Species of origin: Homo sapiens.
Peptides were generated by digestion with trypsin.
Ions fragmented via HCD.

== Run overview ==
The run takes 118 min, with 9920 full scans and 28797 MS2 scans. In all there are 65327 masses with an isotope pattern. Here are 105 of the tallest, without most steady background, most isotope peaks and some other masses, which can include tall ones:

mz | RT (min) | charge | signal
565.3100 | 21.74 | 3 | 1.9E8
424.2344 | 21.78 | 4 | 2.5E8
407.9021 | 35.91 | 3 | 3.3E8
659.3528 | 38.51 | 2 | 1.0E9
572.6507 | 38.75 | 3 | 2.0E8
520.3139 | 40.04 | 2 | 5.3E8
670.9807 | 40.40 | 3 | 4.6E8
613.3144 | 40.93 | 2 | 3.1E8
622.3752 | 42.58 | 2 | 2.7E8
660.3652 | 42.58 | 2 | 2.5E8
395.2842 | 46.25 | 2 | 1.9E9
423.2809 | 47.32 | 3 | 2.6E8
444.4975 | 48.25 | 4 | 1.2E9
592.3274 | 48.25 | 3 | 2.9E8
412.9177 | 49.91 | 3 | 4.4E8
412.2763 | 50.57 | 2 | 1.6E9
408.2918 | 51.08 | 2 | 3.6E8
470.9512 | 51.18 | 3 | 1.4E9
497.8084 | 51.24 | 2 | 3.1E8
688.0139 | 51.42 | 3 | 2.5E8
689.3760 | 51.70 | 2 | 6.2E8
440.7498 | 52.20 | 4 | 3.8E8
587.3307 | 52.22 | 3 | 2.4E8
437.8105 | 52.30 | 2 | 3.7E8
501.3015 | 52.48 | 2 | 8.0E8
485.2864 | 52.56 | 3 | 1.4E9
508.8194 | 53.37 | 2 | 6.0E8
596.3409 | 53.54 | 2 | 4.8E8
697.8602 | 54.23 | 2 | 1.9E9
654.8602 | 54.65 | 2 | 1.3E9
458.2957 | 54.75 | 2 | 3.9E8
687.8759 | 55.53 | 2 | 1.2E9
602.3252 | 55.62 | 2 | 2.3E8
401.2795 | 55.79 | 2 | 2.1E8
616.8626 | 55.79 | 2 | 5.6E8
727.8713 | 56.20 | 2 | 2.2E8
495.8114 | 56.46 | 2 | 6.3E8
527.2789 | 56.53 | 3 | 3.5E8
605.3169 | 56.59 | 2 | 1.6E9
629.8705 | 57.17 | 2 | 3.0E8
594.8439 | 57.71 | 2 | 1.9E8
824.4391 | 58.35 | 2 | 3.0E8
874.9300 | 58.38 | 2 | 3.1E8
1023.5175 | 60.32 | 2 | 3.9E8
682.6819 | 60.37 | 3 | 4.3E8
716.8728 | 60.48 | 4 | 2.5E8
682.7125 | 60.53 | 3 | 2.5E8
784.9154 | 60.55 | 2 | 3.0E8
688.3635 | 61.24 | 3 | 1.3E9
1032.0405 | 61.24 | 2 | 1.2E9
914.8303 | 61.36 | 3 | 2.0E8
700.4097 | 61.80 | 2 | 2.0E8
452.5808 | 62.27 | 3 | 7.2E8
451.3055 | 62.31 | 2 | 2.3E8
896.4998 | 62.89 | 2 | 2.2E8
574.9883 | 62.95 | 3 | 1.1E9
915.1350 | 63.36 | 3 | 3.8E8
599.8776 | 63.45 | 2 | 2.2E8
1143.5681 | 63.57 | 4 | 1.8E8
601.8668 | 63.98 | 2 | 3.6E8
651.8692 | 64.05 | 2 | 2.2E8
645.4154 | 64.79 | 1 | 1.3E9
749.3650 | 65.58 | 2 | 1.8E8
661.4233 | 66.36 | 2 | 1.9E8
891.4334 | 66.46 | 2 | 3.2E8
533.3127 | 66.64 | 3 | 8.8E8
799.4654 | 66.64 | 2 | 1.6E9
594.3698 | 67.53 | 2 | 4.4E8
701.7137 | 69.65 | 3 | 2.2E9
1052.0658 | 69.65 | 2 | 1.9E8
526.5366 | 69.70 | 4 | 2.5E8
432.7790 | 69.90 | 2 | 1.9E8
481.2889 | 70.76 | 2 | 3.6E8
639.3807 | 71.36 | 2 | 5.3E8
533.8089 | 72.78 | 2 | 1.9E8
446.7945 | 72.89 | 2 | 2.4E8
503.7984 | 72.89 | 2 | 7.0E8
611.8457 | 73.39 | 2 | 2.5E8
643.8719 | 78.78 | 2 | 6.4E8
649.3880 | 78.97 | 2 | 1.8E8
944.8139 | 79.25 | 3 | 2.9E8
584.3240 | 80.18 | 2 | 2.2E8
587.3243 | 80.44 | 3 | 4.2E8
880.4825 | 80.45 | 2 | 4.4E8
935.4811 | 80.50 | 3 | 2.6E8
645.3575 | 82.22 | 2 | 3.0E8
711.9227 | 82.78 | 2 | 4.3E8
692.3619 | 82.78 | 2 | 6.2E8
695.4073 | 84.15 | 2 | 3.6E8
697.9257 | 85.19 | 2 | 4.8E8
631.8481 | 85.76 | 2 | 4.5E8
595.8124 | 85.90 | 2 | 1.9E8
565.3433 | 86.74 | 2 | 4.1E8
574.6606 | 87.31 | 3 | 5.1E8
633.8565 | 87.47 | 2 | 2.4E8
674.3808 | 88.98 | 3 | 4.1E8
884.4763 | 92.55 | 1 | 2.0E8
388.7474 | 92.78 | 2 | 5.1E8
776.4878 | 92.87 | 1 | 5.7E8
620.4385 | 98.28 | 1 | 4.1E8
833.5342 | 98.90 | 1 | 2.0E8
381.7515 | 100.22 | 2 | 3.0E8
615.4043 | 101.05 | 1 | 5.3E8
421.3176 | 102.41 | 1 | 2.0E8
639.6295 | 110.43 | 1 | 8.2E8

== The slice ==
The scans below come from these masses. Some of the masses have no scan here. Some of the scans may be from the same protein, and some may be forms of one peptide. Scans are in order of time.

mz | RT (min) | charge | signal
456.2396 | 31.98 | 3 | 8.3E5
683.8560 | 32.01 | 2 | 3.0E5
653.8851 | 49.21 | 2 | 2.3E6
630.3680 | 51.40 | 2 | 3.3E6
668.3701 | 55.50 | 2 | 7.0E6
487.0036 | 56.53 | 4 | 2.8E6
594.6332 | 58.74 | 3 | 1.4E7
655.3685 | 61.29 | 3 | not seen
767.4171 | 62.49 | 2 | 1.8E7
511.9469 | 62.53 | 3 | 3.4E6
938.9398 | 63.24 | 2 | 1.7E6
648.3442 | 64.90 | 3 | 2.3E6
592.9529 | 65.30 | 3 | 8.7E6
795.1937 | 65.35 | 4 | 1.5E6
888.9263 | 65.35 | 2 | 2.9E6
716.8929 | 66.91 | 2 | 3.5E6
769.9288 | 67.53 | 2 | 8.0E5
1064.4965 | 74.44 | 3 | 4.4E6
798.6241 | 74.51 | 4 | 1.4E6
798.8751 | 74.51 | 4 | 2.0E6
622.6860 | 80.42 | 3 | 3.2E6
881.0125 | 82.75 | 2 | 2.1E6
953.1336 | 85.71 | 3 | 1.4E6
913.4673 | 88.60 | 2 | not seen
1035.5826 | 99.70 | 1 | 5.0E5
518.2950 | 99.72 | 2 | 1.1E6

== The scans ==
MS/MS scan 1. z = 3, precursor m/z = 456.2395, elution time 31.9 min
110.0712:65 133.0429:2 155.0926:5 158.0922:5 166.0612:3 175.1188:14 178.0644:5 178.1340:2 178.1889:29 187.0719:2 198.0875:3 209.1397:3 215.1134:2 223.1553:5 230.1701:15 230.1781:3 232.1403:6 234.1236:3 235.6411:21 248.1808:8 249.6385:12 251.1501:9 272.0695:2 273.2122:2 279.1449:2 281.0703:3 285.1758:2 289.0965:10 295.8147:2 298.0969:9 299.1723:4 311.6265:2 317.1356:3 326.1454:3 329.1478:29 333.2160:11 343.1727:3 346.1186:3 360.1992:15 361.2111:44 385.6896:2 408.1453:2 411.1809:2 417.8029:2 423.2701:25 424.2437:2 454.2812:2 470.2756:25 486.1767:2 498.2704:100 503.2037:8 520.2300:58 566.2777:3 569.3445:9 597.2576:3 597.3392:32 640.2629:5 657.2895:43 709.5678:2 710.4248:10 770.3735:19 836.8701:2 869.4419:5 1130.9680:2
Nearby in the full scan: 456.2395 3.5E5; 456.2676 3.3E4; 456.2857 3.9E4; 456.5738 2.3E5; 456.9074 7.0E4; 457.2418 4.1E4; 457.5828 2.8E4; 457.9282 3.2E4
Ion assignments: y1 (175.1188), y2 (232.1403), y3 (360.1992), y4 (520.2300), y5 (657.2895), y5++ (329.1478), y6 (770.3735), y6++ (385.6896), y7 (869.4419), b1 (361.2111), b2 (498.2704), b2++ (249.6385), b3 (597.3392), b3++ (299.1723), b4 (710.4248), b5++ (424.2437), y1-NH3 (158.0922), y2-NH3 (215.1134), y3-NH3 (343.1727), y4-NH3 (503.2037), y5-NH3 (640.2629), a1 (333.2160), a2 (470.2756), a3 (569.3445), LH-CO internal (223.1553), LH internal (251.1501), C[+57.0215]Q internal (289.0965), HC[+57.0215] internal (298.0969), C[+57.0215]QG internal (346.1186), LHC[+57.0215] internal (411.1809), immonium H (110.0712), immonium C(cam) (133.0429), cleaved tag (230.1701)
Top hit: [+229.1629]-MHVLHC[+57.0215]QGR
How sure: 0.99
Source protein: Complement component C7 (C7, P10643)

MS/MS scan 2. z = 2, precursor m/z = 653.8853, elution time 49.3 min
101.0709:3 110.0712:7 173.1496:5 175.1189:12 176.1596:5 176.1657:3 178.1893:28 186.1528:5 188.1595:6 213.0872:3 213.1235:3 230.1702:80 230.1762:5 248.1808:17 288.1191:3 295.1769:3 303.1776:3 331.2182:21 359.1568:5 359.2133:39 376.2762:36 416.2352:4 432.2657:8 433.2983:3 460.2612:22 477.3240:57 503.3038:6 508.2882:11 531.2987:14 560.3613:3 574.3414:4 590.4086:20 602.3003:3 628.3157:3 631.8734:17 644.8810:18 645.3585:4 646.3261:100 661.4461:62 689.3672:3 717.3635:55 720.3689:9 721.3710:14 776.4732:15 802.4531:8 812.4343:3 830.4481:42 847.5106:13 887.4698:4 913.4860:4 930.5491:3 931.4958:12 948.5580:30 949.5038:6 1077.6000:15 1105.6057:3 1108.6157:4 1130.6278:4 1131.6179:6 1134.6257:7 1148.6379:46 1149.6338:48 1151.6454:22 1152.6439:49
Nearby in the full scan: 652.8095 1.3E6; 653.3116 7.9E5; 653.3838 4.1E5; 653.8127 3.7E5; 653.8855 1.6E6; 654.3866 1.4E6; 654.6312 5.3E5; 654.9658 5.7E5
Ion assignments: y1 (376.2762), y2 (477.3240), y3 (590.4086), y4 (661.4461), y5 (776.4732), y6 (847.5106), y7 (948.5580), b1 (359.2133), b2 (460.2612), b3 (531.2987), b4 (646.3261), b5 (717.3635), b6 (830.4481), b7 (931.4958), y7-H2O (930.5491), b4-H2O (628.3157), b6-H2O (812.4343), b7-H2O (913.4860), a1 (331.2182), a2 (432.2657), a3 (503.3038), a5 (689.3672), a6 (802.4531), precursor-H2O++ (644.8810), TAD internal (288.1191), TADA internal (359.1568), cleaved tag (230.1702)
Top hit: [+229.1629]-ETADAITK[+229.1629]
How sure: 0.99
Source protein: Receptor expression-enhancing protein 5 (REEP5, Q00765)

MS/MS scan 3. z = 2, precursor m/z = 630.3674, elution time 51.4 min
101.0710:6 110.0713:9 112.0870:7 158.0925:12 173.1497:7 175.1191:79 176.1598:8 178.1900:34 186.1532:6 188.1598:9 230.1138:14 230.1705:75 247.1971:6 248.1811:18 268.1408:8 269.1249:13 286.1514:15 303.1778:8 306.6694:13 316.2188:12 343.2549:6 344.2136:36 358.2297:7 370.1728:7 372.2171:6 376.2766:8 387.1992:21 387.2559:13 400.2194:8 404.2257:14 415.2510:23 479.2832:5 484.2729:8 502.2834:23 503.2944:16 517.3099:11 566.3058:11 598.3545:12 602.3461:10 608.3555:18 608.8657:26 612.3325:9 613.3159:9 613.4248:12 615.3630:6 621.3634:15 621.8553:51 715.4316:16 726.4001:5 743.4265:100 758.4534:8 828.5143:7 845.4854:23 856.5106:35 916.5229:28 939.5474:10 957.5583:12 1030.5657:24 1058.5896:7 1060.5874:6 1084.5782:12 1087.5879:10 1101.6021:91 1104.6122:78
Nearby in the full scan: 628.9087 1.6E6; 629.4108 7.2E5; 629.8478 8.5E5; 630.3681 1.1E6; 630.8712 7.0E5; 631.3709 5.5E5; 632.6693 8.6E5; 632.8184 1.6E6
Ion assignments: y1 (175.1191), y2 (303.1778), y3 (404.2257), y4 (517.3099), y6 (758.4534), y7 (845.4854), y8 (916.5229), b1 (344.2136), b2 (415.2510), b3 (502.2834), b5 (743.4265), b6 (856.5106), b7 (957.5583), y1-NH3 (158.0925), y2-NH3 (286.1514), y3-NH3 (387.1992), b3-H2O (484.2729), b4-H2O (612.3325), b4-NH3 (613.3159), b5-NH3 (726.4001), b7-H2O (939.5474), a1 (316.2188), a2 (387.2559), a5 (715.4316), a6 (828.5143), precursor-H2O++ (621.3634), precursor-NH3++ (621.8553), TQ internal (230.1138), ASQL internal (400.2194), immonium Q (101.0710), immonium R-NH3 (112.0870), cleaved tag (230.1705)
Top hit: [+229.1629]-NASQLITQR
How sure: 0.99
Source protein: Prohibitin-2 (PHB2, Q99623)

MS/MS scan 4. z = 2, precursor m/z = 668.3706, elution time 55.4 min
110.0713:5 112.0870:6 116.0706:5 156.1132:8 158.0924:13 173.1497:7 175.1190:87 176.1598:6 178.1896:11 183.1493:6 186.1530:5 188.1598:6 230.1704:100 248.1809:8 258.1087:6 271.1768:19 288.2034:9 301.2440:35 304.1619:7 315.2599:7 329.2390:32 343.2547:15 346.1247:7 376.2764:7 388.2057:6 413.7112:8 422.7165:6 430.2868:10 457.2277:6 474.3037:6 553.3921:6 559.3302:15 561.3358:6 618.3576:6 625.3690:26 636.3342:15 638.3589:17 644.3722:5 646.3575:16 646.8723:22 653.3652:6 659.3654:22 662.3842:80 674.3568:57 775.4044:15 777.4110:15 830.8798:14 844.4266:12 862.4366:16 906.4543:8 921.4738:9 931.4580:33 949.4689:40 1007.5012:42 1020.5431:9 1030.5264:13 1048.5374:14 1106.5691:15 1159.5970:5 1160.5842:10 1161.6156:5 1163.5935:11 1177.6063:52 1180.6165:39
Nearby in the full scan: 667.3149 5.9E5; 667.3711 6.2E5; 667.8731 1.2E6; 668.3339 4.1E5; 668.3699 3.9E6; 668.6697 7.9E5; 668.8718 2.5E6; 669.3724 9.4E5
Ion assignments: y1 (175.1190), y2 (288.2034), y4 (474.3037), y5 (561.3358), y6 (662.3842), y7 (777.4110), y8 (906.4543), y9 (1007.5012), b1 (329.2390), b2 (430.2868), b3 (559.3302), b4 (674.3568), b5 (775.4044), b6 (862.4366), b7 (949.4689), b8 (1048.5374), b9 (1161.6156), y1-NH3 (158.0924), y2-NH3 (271.1768), y6-H2O (644.3722), b6-H2O (844.4266), b7-H2O (931.4580), b8-H2O (1030.5264), a1 (301.2440), a4 (646.3575), a7 (921.4738), a8 (1020.5431), precursor-H2O++ (659.3654), TED internal (346.1247), immonium R-NH3 (112.0870), cleaved tag (230.1704)
Top hit: [+229.1629]-VTEDTSSVLR
How sure: 0.99
Source protein: Propionyl-CoA carboxylase alpha chain, mitochondrial (PCCA, P05165)

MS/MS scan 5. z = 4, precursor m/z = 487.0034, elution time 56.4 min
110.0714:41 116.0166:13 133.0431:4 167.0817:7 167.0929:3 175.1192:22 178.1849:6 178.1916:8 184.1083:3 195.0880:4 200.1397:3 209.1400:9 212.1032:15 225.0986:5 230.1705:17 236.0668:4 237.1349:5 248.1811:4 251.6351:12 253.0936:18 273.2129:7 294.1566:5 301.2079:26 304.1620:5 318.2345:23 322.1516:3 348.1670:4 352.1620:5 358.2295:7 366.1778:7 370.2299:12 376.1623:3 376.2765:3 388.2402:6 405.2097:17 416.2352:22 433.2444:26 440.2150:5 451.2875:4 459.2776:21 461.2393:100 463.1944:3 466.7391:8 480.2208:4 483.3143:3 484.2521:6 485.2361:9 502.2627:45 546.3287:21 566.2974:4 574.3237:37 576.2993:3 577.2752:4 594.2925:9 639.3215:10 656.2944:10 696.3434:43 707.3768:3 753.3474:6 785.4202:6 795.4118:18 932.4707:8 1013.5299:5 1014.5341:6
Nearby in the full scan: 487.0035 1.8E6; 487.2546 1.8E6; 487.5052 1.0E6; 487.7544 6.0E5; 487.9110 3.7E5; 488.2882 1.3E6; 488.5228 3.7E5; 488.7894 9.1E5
Ion assignments: y1 (175.1192), y2 (304.1620), y3 (405.2097), y4 (502.2627), y4++ (251.6351), y5 (639.3215), y6 (696.3434), y7 (795.4118), y8 (932.4707), y8++ (466.7391), b1 (301.2079), b2 (461.2393), b3 (574.3237), b5 (785.4202), b7 (1013.5299), y4-H2O (484.2521), y4-NH3 (485.2361), a1 (273.2129), a2 (433.2444), a3 (546.3287), GH-CO internal (167.0929), PN-CO internal (184.1083), GH internal (195.0880), HV-CO internal (209.1400), PN internal (212.1032), DH-CO internal (225.0986), HV internal (237.1349), DH internal (253.0936), HVG internal (294.1566), DHV internal (352.1620), LDH internal (366.1778), PNLD internal (440.2150), NLDH internal (480.2208), PNLDH internal (577.2752), immonium H (110.0714), immonium C(cam) (133.0431), cleaved tag (230.1705), b7 isotope (1014.5341)
Top hit: [+229.1629]-AC[+57.0215]LPNLDHVGHPTER
How sure: 0.99
Source protein: NADH-cytochrome b5 reductase 3 (CYB5R3, P00387)

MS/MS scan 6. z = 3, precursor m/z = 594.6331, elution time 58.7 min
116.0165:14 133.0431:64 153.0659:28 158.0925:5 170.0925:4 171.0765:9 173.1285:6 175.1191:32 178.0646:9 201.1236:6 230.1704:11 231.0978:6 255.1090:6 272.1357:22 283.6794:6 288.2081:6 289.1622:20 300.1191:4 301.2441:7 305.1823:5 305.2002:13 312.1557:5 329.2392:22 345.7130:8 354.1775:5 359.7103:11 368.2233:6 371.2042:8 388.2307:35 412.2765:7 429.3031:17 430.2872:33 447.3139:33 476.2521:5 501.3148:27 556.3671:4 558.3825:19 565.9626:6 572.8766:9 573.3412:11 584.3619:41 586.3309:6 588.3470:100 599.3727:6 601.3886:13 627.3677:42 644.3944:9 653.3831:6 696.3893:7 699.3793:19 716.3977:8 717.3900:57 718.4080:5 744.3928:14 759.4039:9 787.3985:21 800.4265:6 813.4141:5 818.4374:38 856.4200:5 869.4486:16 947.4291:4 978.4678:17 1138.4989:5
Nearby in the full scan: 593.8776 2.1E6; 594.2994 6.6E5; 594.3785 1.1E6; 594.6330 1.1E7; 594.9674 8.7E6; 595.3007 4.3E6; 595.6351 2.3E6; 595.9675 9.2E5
Ion assignments: none made
Top hit: not identified

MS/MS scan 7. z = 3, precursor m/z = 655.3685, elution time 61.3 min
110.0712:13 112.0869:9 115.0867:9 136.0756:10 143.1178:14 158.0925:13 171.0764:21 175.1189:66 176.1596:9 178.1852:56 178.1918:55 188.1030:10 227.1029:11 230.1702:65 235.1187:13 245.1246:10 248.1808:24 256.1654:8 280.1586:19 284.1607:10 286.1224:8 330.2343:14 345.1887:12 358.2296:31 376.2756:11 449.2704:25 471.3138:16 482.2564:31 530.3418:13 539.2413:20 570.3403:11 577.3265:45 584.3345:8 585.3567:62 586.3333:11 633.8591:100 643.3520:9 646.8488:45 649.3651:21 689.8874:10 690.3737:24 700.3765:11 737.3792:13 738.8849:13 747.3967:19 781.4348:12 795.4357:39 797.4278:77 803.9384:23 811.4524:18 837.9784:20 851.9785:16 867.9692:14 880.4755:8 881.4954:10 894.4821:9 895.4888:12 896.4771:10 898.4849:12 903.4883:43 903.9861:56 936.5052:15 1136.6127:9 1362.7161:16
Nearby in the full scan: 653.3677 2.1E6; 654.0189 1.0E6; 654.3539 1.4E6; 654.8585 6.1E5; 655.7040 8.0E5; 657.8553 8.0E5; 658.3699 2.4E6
Ion assignments: y1 (175.1189), y6 (586.3333), y7 (643.3520), y8 (700.3765), y9 (797.4278), y12++ (577.3265), y14++ (690.3737), y15++ (747.3967), y16++ (803.9384), b1 (358.2296), b2 (471.3138), b3 (585.3567), b5 (811.4524), b6 (898.4849), b8++ (584.3345), b11++ (689.8874), b14++ (795.4357), b15++ (851.9785), b16++ (895.4888), y1-NH3 (158.0925), y2-NH3 (245.1246), y10-NH3 (936.5052), y12-NH3 (1136.6127), y14-NH3 (1362.7161), y15-NH3++ (738.8849), b6-H2O (880.4755), a1 (330.2343), precursor-H2O+++ (649.3651), PE internal (227.1029), immonium R-NH3 (112.0869), cleaved tag (230.1702)
Top hit: [+229.1629]-QLNPESIRPGGPGGLSR
How sure: 0.99
Source protein: ATP-dependent RNA helicase DHX30 (DHX30, Q7L2E3)

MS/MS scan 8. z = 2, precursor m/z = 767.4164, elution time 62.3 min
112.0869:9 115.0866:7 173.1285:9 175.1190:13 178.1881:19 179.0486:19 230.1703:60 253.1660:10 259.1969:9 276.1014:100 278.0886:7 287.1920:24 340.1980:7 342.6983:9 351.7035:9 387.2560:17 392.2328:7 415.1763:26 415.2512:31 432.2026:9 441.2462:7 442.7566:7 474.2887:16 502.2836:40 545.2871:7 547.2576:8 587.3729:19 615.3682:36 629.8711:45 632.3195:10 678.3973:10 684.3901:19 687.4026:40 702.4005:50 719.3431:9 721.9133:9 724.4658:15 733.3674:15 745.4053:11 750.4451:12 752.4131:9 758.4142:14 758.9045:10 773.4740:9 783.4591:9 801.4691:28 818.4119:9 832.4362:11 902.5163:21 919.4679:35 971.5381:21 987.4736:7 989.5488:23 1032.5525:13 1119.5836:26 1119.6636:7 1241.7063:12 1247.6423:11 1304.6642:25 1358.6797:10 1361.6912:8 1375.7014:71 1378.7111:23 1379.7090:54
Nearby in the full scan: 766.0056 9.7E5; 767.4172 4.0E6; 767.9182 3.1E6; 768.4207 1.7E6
Ion assignments: y1 (179.0486), y2 (276.1014), y3 (432.2026), y4 (545.2871), y5 (632.3195), y6 (733.3674), y7 (832.4362), y8 (919.4679), y9 (1032.5525), y10 (1119.5836), y11 (1247.6423), b1 (287.1920), b2 (415.2512), b3 (502.2836), b4 (615.3682), b5 (702.4005), b6 (801.4691), b7 (902.5163), b8 (989.5488), b10++ (629.8711), b11++ (678.3973), y3-NH3 (415.1763), b5-H2O (684.3901), b6-H2O (783.4591), b8-H2O (971.5381), b10-NH3 (1241.7063), a1 (259.1969), a2 (387.2560), a3 (474.2887), a4 (587.3729), a6 (773.4740), precursor-H2O++ (758.4142), precursor-NH3++ (758.9045), immonium R-NH3 (112.0869), cleaved tag (230.1703)
Top hit: [+229.1629]-GQSISVTSIRPC[+57.0215]
How sure: 0.99
Source protein: Complement component C7 (C7, P10643)

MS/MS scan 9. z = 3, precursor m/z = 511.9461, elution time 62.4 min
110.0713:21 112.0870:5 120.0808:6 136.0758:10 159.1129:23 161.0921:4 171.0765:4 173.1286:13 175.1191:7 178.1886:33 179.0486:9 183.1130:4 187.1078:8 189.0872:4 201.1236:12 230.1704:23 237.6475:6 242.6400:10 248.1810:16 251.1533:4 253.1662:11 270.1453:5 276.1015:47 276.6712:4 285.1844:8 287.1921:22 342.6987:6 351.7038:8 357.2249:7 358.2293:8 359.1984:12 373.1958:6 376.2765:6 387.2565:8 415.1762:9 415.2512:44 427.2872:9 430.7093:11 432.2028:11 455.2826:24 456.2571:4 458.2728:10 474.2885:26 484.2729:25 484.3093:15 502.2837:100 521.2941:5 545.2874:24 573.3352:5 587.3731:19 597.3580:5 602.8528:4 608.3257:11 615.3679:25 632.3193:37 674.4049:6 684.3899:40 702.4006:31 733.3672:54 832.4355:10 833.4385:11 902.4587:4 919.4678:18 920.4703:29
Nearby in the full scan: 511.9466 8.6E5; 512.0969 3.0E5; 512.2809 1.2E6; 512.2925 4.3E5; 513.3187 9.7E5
The same neutral mass as scan 8, at another charge and at about the same time. Shared peaks include that scan's y1, y2, y3, y4, y5, y6, y7 and y8.
Ion assignments: y1 (179.0486), y2 (276.1015), y3 (432.2028), y4 (545.2874), y5 (632.3193), y6 (733.3672), y7 (832.4355), y8 (919.4678), b1 (287.1921), b2 (415.2512), b3 (502.2837), b4 (615.3679), b5 (702.4006), y3-NH3 (415.1762), b3-H2O (484.2729), b4-H2O (597.3580), b5-H2O (684.3899), a2 (387.2565), a3 (474.2885), a4 (587.3731), a5 (674.4049), SV-CO internal (159.1129), TS-CO internal (161.0921), TS-H2O internal (171.0765), SI-CO internal (173.1286), SI-H2O internal (183.1130), SV internal (187.1078), TS internal (189.0872), SI internal (201.1236), SIR internal (357.2249), TSIR internal (458.2728), immonium R-NH3 (112.0870), cleaved tag (230.1704)
Top hit: [+229.1629]-GQSISVTSIRPC[+57.0215]
How sure: 0.99
Source protein: Complement component C7 (C7, P10643)

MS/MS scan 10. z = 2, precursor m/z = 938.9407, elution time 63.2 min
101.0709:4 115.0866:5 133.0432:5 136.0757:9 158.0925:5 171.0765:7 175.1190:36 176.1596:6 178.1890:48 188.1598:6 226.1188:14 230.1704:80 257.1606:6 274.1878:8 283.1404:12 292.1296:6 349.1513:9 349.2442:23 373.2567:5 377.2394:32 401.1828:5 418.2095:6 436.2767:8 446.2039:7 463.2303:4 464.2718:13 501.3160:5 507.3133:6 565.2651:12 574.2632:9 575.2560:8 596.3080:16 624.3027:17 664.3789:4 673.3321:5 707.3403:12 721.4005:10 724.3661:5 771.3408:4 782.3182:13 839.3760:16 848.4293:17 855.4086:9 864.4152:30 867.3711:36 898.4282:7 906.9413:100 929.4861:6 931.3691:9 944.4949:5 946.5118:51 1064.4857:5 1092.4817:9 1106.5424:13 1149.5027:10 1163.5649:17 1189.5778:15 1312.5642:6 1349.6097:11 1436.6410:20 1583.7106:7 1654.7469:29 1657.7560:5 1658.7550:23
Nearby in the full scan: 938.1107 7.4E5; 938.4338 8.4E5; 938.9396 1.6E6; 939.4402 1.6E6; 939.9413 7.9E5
Ion assignments: y1 (175.1190), y2 (274.1878), y3 (373.2567), y4 (501.3160), y5 (664.3789), y6 (721.4005), y8 (946.5118), y9 (1106.5424), b1 (377.2394), b2 (464.2718), b3 (624.3027), b4 (771.3408), b5 (931.3691), y1-NH3 (158.0925), y2-NH3 (257.1606), y8-NH3 (929.4861), y10-CH4SO (1189.5778), y11-CH4SO (1349.6097), y12-CH4SO (1436.6410), b4-CH4SO (707.3403), b5-CH4SO (867.3711), b7-CH4SO (1092.4817), b8-CH4SO (1149.5027), b9-CH4SO (1312.5642), a1 (349.2442), a2 (436.2767), a3 (596.3080), precursor-CH4SO++ (906.9413), PQG internal (283.1404), QGY internal (349.1513), PQGY internal (446.2039), PQGYQ internal (574.2632), PQGYQV internal (673.3321), immonium Q (101.0709), immonium C(cam) (133.0432), immonium Y (136.0757), cleaved tag (230.1704)
Top hit: [+229.1629]-FSC[+57.0215]M[+15.9949]C[+57.0215]PQGYQVVR
How sure: 0.99
Source protein: EGF-containing fibulin-like extracellular matrix protein 1 (EFEMP1, Q12805)

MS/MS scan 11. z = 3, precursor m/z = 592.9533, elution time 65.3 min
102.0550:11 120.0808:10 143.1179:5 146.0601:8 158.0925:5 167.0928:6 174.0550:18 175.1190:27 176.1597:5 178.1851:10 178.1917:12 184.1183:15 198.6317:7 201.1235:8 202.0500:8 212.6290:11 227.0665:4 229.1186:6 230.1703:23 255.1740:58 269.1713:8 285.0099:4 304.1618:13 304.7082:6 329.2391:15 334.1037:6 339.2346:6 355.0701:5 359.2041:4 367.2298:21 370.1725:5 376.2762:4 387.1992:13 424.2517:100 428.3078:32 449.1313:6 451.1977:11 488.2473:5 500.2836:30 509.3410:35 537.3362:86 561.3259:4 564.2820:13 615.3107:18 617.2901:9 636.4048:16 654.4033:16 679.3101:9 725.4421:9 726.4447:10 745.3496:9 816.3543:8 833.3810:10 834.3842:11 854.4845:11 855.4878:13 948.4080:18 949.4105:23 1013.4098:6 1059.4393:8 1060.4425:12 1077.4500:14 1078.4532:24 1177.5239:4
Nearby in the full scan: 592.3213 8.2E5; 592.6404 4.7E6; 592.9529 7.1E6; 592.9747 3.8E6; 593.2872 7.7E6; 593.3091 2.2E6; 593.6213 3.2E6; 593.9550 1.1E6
Ion assignments: y1 (175.1190), y2 (304.1618), y3 (451.1977), y4 (564.2820), y5 (679.3101), b1 (367.2298), b1++ (184.1183), b2 (424.2517), b2++ (212.6290), b3 (537.3362), b3++ (269.1713), b4 (636.4048), y1-NH3 (158.0925), y3-CH4SO (387.1992), y4-CH4SO (500.2836), y5-CH4SO (615.3107), y6-CH4SO (833.3810), y7-CH4SO (948.4080), y8-CH4SO (1077.4500), a1 (339.2346), a3 (509.3410), DW[+31.9898]D internal (449.1313), immonium E (102.0550), cleaved tag (230.1703), y6-CH4SO isotope (834.3842)
Top hit: [+229.1629]-HGIVEDW[+31.9898]DLM[+15.9949]ER
How sure: 0.85
Source protein: Actin-related protein 3 (ACTR3, P61158)

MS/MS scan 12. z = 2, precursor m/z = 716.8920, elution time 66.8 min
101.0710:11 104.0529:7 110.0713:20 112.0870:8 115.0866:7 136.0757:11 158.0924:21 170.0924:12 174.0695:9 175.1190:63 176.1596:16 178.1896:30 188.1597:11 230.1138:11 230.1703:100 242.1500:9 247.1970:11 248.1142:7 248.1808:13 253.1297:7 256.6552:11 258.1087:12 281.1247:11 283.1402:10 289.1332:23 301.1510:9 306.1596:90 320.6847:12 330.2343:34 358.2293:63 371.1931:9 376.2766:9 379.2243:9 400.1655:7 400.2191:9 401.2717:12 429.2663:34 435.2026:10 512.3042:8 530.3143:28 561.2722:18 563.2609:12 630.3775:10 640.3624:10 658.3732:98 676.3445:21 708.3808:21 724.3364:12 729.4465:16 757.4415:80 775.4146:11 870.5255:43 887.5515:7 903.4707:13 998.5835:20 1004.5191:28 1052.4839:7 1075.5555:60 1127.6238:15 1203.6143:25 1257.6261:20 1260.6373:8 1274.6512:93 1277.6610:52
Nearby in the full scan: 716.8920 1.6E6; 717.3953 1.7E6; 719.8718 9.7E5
Ion assignments: y1 (175.1190), y2 (306.1596), y3 (435.2026), y4 (563.2609), y5 (676.3445), y6 (775.4146), y7 (903.4707), y8 (1004.5191), y9 (1075.5555), b1 (358.2293), b2 (429.2663), b3 (530.3143), b4 (658.3732), b5 (757.4415), b6 (870.5255), b7 (998.5835), b8 (1127.6238), y1-NH3 (158.0924), y2-NH3 (289.1332), b3-H2O (512.3042), b4-H2O (640.3624), a1 (330.2343), a2 (401.2717), a4 (630.3775), a5 (729.4465), precursor-NH3++ (708.3808), TQ internal (230.1138), LQ internal (242.1500), QE internal (258.1087), ATQ-H2O internal (283.1402), ATQ internal (301.1510), LQE internal (371.1931), ATQV internal (400.2191), immonium Q (101.0710), immonium M (104.0529), immonium R-NH3 (112.0870), cleaved tag (230.1703)
Top hit: [+229.1629]-QATQVLQEMR
How sure: 0.99
Source protein: Pleckstrin homology domain-containing family O member 2 (PLEKHO2, Q8TD55)

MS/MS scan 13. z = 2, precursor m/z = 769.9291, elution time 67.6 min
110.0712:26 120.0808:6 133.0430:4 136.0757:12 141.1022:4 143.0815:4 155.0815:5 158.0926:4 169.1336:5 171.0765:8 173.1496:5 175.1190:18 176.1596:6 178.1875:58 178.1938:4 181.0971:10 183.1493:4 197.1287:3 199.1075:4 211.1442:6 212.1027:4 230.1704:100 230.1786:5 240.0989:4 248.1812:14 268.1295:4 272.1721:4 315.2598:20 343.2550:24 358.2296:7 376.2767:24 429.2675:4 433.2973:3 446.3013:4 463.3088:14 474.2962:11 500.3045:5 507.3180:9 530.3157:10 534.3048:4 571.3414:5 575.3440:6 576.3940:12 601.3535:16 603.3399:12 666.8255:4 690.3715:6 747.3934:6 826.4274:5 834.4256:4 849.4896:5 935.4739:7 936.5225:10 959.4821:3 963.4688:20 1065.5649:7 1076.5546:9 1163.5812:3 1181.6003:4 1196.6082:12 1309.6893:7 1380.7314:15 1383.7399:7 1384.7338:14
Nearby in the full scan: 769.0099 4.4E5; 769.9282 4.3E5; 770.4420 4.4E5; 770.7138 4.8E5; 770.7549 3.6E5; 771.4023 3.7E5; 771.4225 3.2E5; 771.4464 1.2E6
Ion assignments: y1 (376.2767), y2 (463.3088), y3 (576.3940), y6 (849.4896), y7 (936.5225), y8 (1065.5649), y9 (1196.6082), b1 (343.2550), b2 (474.2962), b3 (603.3399), b4 (690.3715), b5 (747.3934), b6 (834.4256), b7 (963.4688), b8 (1076.5546), b9 (1163.5812), a1 (315.2598), a2 (446.3013), a3 (575.3440), a7 (935.4739), cleaved tag (230.1704)
Top hit: [+229.1629]-IMESGSELSK[+229.1629]
How sure: 0.99
Source protein: CCR4-NOT transcription complex subunit 9 (CNOT9, Q92600)

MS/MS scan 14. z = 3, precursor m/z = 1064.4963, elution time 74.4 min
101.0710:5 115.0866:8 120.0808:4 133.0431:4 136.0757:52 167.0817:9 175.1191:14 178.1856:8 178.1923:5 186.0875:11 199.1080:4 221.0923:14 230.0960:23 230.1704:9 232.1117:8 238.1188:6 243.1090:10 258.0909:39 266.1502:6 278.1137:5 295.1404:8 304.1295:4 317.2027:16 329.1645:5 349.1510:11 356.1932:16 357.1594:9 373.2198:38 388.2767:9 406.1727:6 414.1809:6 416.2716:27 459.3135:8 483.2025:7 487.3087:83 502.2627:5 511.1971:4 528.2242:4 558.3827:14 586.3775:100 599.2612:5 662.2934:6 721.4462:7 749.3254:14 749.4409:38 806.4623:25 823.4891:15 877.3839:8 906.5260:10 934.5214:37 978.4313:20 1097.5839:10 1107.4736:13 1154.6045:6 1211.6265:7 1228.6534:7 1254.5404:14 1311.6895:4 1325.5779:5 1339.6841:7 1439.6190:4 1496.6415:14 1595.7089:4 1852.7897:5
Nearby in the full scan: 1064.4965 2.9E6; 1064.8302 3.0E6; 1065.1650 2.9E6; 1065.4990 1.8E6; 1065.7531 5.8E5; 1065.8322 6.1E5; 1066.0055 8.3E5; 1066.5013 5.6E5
Ion assignments: y1 (175.1191), y3 (373.2198), y4 (502.2627), y5 (662.2934), y6 (749.3254), y7 (877.3839), y8 (978.4313), y9 (1107.4736), y10 (1254.5404), y11 (1325.5779), y12 (1439.6190), y13 (1496.6415), y14 (1595.7089), y16 (1852.7897), b1 (317.2027), b2 (416.2716), b3 (487.3087), b4 (586.3775), b5 (749.4409), b6 (806.4623), b7 (934.5214), b8 (1097.5839), b9 (1154.6045), b10 (1211.6265), b11 (1339.6841), y3-NH3 (356.1932), a2 (388.2767), a3 (459.3135), a4 (558.3827), a5 (721.4462), a7 (906.5260), a11 (1311.6895), GQ internal (186.0875), PT internal (199.1080), YG internal (221.0923), PC[+57.0215]-CO internal (230.0960), GGQ internal (243.1090), PC[+57.0215] internal (258.0909), YGG internal (278.1137), YGQ internal (349.1510), PC[+57.0215]V internal (357.1594), GQYG internal (406.1727), PC[+57.0215]VG internal (414.1809), PC[+57.0215]VGN internal (528.2242), PC[+57.0215]VGNA internal (599.2612), immonium Q (101.0710), immonium F (120.0808), immonium C(cam) (133.0431), immonium Y (136.0757), cleaved tag (230.1704)
Top hit: [+229.1629]-SVAVYGQYGGQPC[+57.0215]VGNAFETQSC[+57.0215]EPTR
How sure: 0.99
Source protein: Complement component C7 (C7, P10643)

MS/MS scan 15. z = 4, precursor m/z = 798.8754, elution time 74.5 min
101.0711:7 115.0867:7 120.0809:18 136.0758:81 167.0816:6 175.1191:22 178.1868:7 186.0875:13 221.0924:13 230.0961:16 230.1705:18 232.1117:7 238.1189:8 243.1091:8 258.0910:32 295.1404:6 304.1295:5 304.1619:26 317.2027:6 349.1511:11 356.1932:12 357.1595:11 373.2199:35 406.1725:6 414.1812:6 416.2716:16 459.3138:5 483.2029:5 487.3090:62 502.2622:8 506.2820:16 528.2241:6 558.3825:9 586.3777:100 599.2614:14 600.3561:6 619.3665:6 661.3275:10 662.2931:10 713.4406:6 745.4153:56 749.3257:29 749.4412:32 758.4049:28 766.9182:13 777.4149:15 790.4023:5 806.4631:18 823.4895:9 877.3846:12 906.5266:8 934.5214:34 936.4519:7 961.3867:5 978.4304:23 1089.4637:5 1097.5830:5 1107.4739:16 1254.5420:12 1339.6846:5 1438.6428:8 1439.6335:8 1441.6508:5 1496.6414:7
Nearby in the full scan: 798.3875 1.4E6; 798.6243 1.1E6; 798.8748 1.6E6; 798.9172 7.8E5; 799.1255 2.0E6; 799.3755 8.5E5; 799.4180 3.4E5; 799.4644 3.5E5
Ion assignments: y1 (175.1191), y3 (373.2199), y4 (502.2622), y5 (662.2931), y6 (749.3257), y7 (877.3846), y8 (978.4304), y9 (1107.4739), y10 (1254.5420), y12 (1439.6335), y13 (1496.6414), b1 (317.2027), b2 (416.2716), b3 (487.3090), b4 (586.3777), b5 (749.4412), b6 (806.4631), b7 (934.5214), b8 (1097.5830), b11 (1339.6846), y3-NH3 (356.1932), y9-H2O (1089.4637), a3 (459.3138), a4 (558.3825), a7 (906.5266), GQ internal (186.0875), YG internal (221.0924), PC[+57.0215]-CO internal (230.0961), GGQ internal (243.1091), PC[+57.0215] internal (258.0910), YGQ internal (349.1511), PC[+57.0215]V internal (357.1595), GQYG internal (406.1725), PC[+57.0215]VG internal (414.1812), PC[+57.0215]VGN internal (528.2241), PC[+57.0215]VGNA internal (599.2614), immonium Q (101.0711), immonium F (120.0809), immonium Y (136.0758), cleaved tag (230.1705)
Top hit: [+229.1629]-SVAVYGQYGGQPC[+57.0215]VGNAFETQSC[+57.0215]EPTR as its M+1 isotope
How sure: 0.99
Source protein: Complement component C7 (C7, P10643)

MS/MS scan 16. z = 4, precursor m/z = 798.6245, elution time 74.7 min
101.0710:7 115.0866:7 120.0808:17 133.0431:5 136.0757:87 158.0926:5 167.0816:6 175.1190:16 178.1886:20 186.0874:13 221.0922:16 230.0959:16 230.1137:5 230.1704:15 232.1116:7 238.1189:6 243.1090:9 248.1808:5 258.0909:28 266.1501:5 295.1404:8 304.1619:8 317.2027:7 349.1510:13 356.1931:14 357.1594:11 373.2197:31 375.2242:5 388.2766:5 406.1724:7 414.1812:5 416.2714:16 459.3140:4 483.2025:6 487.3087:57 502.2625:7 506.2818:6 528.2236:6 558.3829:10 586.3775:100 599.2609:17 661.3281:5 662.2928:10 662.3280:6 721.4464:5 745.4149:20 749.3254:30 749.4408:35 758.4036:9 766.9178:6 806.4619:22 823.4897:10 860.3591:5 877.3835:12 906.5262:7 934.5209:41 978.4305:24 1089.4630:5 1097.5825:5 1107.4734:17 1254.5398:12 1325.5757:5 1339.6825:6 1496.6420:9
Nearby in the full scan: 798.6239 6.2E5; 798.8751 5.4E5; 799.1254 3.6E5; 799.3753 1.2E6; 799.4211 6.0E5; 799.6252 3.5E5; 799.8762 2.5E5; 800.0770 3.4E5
The same neutral mass as scan 14, at another charge and at about the same time. The peaks in common include scan 14's y5, y6, y7, y8, y9, y10, y11 and y13.
Ion assignments: y1 (175.1190), y3 (373.2197), y4 (502.2625), y5 (662.2928), y6 (749.3254), y7 (877.3835), y8 (978.4305), y9 (1107.4734), y10 (1254.5398), y11 (1325.5757), y13 (1496.6420), b1 (317.2027), b2 (416.2714), b3 (487.3087), b4 (586.3775), b5 (749.4408), b6 (806.4619), b7 (934.5209), b8 (1097.5825), b11 (1339.6825), y1-NH3 (158.0926), y3-NH3 (356.1931), y7-NH3 (860.3591), y9-H2O (1089.4630), a2 (388.2766), a3 (459.3140), a4 (558.3829), a5 (721.4464), a7 (906.5262), GQ internal (186.0874), YG internal (221.0922), PC[+57.0215]-CO internal (230.0959), TQ internal (230.1137), GGQ internal (243.1090), PC[+57.0215] internal (258.0909), YGQ internal (349.1510), PC[+57.0215]V internal (357.1594), GQYG internal (406.1724), PC[+57.0215]VG internal (414.1812), PC[+57.0215]VGN internal (528.2236), PC[+57.0215]VGNA internal (599.2609), immonium Q (101.0710), immonium F (120.0808), immonium C(cam) (133.0431), immonium Y (136.0757), cleaved tag (230.1704)
Top hit: [+229.1629]-SVAVYGQYGGQPC[+57.0215]VGNAFETQSC[+57.0215]EPTR
How sure: 0.99
Source protein: Complement component C7 (C7, P10643)

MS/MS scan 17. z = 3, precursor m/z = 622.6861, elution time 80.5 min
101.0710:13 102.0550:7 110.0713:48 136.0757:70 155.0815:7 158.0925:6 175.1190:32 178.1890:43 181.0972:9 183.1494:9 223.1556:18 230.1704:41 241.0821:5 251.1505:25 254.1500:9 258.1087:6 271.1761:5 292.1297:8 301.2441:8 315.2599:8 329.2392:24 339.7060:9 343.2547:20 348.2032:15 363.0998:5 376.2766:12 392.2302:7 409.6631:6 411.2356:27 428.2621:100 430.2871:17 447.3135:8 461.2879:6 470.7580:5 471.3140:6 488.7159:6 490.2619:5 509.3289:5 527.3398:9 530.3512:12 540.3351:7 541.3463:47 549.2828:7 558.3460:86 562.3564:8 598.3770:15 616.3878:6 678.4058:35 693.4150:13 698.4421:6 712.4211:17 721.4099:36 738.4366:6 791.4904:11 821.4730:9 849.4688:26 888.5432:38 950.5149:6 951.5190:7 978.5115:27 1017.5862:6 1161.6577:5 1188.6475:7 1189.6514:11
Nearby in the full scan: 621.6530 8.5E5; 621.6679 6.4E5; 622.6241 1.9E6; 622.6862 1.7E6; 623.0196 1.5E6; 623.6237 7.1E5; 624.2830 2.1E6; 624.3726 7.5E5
Ion assignments: y1 (175.1190), y4 (428.2621), y5 (541.3463), y5++ (271.1761), y6 (678.4058), y6++ (339.7060), y7 (791.4904), y8 (888.5432), y9 (1017.5862), b1 (343.2547), b2 (430.2871), b3 (558.3460), b4 (721.4099), b5 (849.4688), b6 (978.5115), b8 (1188.6475), y1-NH3 (158.0925), y4-NH3 (411.2356), b3-H2O (540.3351), a1 (315.2599), a3 (530.3512), a4 (693.4150), a5 (821.4730), a6 (950.5149), PG internal (155.0815), LH-CO internal (223.1556), LH internal (251.1505), PGV internal (254.1500), QE internal (258.1087), QY internal (292.1297), PLH internal (348.2032), PLHL internal (461.2879), immonium Q (101.0710), immonium E (102.0550), immonium H (110.0713), immonium Y (136.0757), cleaved tag (230.1704), a6 isotope (951.5190)
Top hit: [+229.1629]-LSQYQEPLHLPGVR
How sure: 0.99
Source protein: Propionyl-CoA carboxylase alpha chain, mitochondrial (PCCA, P05165)

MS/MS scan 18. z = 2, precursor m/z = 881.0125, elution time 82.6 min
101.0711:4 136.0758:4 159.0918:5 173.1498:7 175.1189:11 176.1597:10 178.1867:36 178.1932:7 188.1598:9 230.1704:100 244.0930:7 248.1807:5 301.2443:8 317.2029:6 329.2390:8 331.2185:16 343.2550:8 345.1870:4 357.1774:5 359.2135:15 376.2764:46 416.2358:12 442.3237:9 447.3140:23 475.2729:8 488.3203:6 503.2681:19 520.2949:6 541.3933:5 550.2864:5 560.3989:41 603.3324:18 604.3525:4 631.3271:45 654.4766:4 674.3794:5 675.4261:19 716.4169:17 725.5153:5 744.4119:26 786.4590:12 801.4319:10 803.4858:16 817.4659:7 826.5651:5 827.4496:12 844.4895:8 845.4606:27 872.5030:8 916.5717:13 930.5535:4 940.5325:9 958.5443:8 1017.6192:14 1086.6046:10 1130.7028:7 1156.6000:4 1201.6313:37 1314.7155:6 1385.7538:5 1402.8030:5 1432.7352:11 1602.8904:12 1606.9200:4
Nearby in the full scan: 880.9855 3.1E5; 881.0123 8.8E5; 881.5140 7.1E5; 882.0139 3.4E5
Ion assignments: y1 (376.2764), y2 (447.3140), y3 (560.3989), y4 (675.4261), y5 (803.4858), y6 (916.5717), y7 (1017.6192), y8 (1130.7028), b1 (359.2135), b2 (416.2358), b3 (503.2681), b4 (631.3271), b5 (744.4119), b6 (845.4606), b7 (958.5443), b8 (1086.6046), b9 (1201.6313), b10 (1314.7155), b11 (1385.7538), y5-NH3 (786.4590), b6-H2O (827.4496), b7-H2O (940.5325), a1 (331.2185), a3 (475.2729), a4 (603.3324), a5 (716.4169), a6 (817.4659), a7 (930.5535), precursor-NH3++ (872.5030), QD internal (244.0930), LQD internal (357.1774), immonium Q (101.0711), cleaved tag (230.1704)
Top hit: [+229.1629]-EGSQLTLQDLAK[+229.1629]
How sure: 0.99
Source protein: Glutathione hydrolase 5 proenzyme (GGT5, P36269)

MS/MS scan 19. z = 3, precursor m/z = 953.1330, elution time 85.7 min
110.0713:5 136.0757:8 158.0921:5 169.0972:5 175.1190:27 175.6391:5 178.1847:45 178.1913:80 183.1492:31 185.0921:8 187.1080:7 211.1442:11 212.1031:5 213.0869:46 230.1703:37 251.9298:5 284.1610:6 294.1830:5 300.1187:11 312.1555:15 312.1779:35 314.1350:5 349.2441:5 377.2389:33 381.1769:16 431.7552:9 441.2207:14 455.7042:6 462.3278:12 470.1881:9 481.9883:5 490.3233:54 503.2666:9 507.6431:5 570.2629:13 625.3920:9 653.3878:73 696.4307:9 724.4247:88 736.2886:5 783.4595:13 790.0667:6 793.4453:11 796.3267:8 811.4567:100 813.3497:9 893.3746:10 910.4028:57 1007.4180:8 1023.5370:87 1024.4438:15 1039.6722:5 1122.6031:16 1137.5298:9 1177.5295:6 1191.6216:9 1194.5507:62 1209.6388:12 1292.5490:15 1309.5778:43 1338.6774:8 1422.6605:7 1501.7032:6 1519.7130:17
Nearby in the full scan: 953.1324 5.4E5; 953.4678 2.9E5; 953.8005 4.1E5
Ion assignments: y1 (175.1190), y2 (312.1779), y3 (441.2207), y4 (570.2629), y6 (813.3497), y7 (910.4028), y7++ (455.7042), y8 (1024.4438), y9 (1137.5298), y10 (1194.5507), y11 (1309.5778), y12 (1422.6605), y13 (1519.7130), b1 (377.2389), b2 (490.3233), b3 (653.3878), b4 (724.4247), b5 (811.4567), b7 (1023.5370), b8 (1122.6031), b9 (1209.6388), b10 (1338.6774), y1-NH3 (158.0921), y6-NH3 (796.3267), y7-NH3 (893.3746), y8-NH3 (1007.4180), y10-NH3 (1177.5295), y11-NH3 (1292.5490), y13-H2O (1501.7032), b5-H2O (793.4453), b9-H2O (1191.6216), a1 (349.2441), a2 (462.3278), a3 (625.3920), a4 (696.4307), a5 (783.4595), VS-H2O internal (169.0972), PI-CO internal (183.1492), SP internal (185.0921), VS internal (187.1080), PI internal (211.1442), NP internal (212.1031), PD internal (213.0869), SPD internal (300.1187), PDV internal (312.1555), SEP internal (314.1350), PNEE internal (470.1881), PNEEEH internal (736.2886), immonium H (110.0713), immonium Y (136.0757), cleaved tag (230.1703)
Top hit: [+229.1629]-FLYASPDVSEPIDGLNPNEEEHR
How sure: 0.99
Source protein: Platelet glycoprotein 4 (CD36, P16671)

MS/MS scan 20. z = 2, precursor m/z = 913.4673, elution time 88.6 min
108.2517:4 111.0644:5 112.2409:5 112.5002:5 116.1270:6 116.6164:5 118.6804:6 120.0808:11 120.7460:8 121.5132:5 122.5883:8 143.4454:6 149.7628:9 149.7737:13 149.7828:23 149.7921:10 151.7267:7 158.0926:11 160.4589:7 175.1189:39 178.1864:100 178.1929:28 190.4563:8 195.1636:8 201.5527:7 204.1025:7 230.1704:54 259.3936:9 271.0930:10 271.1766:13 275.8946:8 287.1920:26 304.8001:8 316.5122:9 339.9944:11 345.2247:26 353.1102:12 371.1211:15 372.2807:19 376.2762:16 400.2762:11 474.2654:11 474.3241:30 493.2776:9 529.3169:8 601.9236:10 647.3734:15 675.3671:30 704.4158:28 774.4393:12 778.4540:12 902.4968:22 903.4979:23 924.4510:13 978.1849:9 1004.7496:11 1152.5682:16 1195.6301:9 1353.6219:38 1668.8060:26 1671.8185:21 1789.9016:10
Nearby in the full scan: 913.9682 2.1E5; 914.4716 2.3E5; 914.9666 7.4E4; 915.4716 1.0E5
Ion assignments: y1 (175.1189), y3 (345.2247), y4 (474.2654), y8 (924.4510), b1 (287.1920), b2 (400.2762), b4 (675.3671), b5 (774.4393), b6 (902.4968), y1-NH3 (158.0926), y2-NH3 (271.1766), a2 (372.2807), a4 (647.3734), immonium F (120.0808), cleaved tag (230.1704), b6 isotope (903.4979)
Top hit: [+229.1629]-GLGW[+31.9898]VQFSSEEGLR
How sure: 0.90
Source protein: SRA stem-loop-interacting RNA-binding protein, mitochondrial (SLIRP, Q9GZT3)

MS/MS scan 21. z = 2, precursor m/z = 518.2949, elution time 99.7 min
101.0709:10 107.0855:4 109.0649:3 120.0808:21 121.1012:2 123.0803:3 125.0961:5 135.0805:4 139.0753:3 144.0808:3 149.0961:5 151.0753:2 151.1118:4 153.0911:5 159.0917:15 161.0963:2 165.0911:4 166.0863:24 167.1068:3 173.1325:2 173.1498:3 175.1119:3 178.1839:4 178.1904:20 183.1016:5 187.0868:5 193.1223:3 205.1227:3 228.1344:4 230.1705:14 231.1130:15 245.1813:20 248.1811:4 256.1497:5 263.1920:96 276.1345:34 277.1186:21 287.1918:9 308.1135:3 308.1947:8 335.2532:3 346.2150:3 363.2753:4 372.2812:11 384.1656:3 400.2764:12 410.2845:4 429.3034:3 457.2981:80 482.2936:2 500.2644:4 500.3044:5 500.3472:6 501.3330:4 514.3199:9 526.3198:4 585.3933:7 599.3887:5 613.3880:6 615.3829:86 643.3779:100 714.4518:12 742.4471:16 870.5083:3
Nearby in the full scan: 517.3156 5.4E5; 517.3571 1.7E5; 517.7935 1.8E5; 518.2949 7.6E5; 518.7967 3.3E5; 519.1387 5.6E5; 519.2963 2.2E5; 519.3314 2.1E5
Ion assignments: y1 (166.0863), b1 (287.1918), b2 (400.2764), b3 (457.2981), b4 (643.3779), b5 (742.4471), b6 (870.5083), y2-H2O (276.1345), y2-NH3 (277.1186), a2 (372.2812), a3 (429.3034), a4 (615.3829), a5 (714.4518), immonium Q (101.0709), immonium F (120.0808), immonium W (159.0917), cleaved tag (230.1705)
Top hit: [+229.1629]-GLGWVQF
How sure: 0.98
Source protein: SRA stem-loop-interacting RNA-binding protein, mitochondrial (SLIRP, Q9GZT3)

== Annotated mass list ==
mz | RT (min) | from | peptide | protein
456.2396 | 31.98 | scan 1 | [+229.1629]-MHVLHC[+57.0215]QGR | C7
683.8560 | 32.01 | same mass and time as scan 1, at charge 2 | [+229.1629]-MHVLHC[+57.0215]QGR | C7
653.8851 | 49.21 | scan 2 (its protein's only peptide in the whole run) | [+229.1629]-ETADAITK[+229.1629] | REEP5 (rests on one peptide)
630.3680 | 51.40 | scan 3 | [+229.1629]-NASQLITQR | PHB2
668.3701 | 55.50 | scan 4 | [+229.1629]-VTEDTSSVLR | PCCA
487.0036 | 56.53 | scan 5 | [+229.1629]-AC[+57.0215]LPNLDHVGHPTER | CYB5R3
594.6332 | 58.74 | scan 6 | not assigned | -
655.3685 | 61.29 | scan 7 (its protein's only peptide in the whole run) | [+229.1629]-QLNPESIRPGGPGGLSR | DHX30 (rests on one peptide)
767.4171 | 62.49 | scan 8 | [+229.1629]-GQSISVTSIRPC[+57.0215] | C7
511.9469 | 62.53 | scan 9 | [+229.1629]-GQSISVTSIRPC[+57.0215] | C7
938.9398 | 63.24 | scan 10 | [+229.1629]-FSC[+57.0215]M[+15.9949]C[+57.0215]PQGYQVVR | EFEMP1
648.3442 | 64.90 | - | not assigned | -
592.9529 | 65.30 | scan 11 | [+229.1629]-HGIVEDW[+31.9898]DLM[+15.9949]ER | ACTR3
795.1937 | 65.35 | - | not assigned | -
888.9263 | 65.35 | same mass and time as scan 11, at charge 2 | [+229.1629]-HGIVEDW[+31.9898]DLM[+15.9949]ER | ACTR3
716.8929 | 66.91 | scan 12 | [+229.1629]-QATQVLQEMR | PLEKHO2
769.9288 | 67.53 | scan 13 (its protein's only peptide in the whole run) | [+229.1629]-IMESGSELSK[+229.1629] | CNOT9 (rests on one peptide)
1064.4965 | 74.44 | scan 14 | [+229.1629]-SVAVYGQYGGQPC[+57.0215]VGNAFETQSC[+57.0215]EPTR | C7
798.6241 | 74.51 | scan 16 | [+229.1629]-SVAVYGQYGGQPC[+57.0215]VGNAFETQSC[+57.0215]EPTR | C7
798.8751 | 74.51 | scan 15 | [+229.1629]-SVAVYGQYGGQPC[+57.0215]VGNAFETQSC[+57.0215]EPTR as its M+1 isotope | C7
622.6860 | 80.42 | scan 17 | [+229.1629]-LSQYQEPLHLPGVR | PCCA
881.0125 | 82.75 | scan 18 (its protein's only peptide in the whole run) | [+229.1629]-EGSQLTLQDLAK[+229.1629] | GGT5 (rests on one peptide)
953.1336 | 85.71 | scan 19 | [+229.1629]-FLYASPDVSEPIDGLNPNEEEHR | CD36
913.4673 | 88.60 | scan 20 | [+229.1629]-GLGW[+31.9898]VQFSSEEGLR | SLIRP
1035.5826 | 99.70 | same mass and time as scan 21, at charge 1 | [+229.1629]-GLGWVQF | SLIRP
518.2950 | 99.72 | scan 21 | [+229.1629]-GLGWVQF | SLIRP

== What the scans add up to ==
- Scans 1, 8, 9, 14, 15 and 16: 3 peptides of Complement component C7 (C7, P10643). These scans cover residues 51-77, 745-753 and 827-838 of its 843 residues.
- Scans 4 and 17: 2 peptides of Propionyl-CoA carboxylase alpha chain, mitochondrial (PCCA, P05165). These scans cover residues 417-430 and 654-663 of its 728 residues.
- Scans 20 and 21: 2 peptides of SRA stem-loop-interacting RNA-binding protein, mitochondrial (SLIRP, Q9GZT3). These scans cover residues 61-74 of its 109 residues.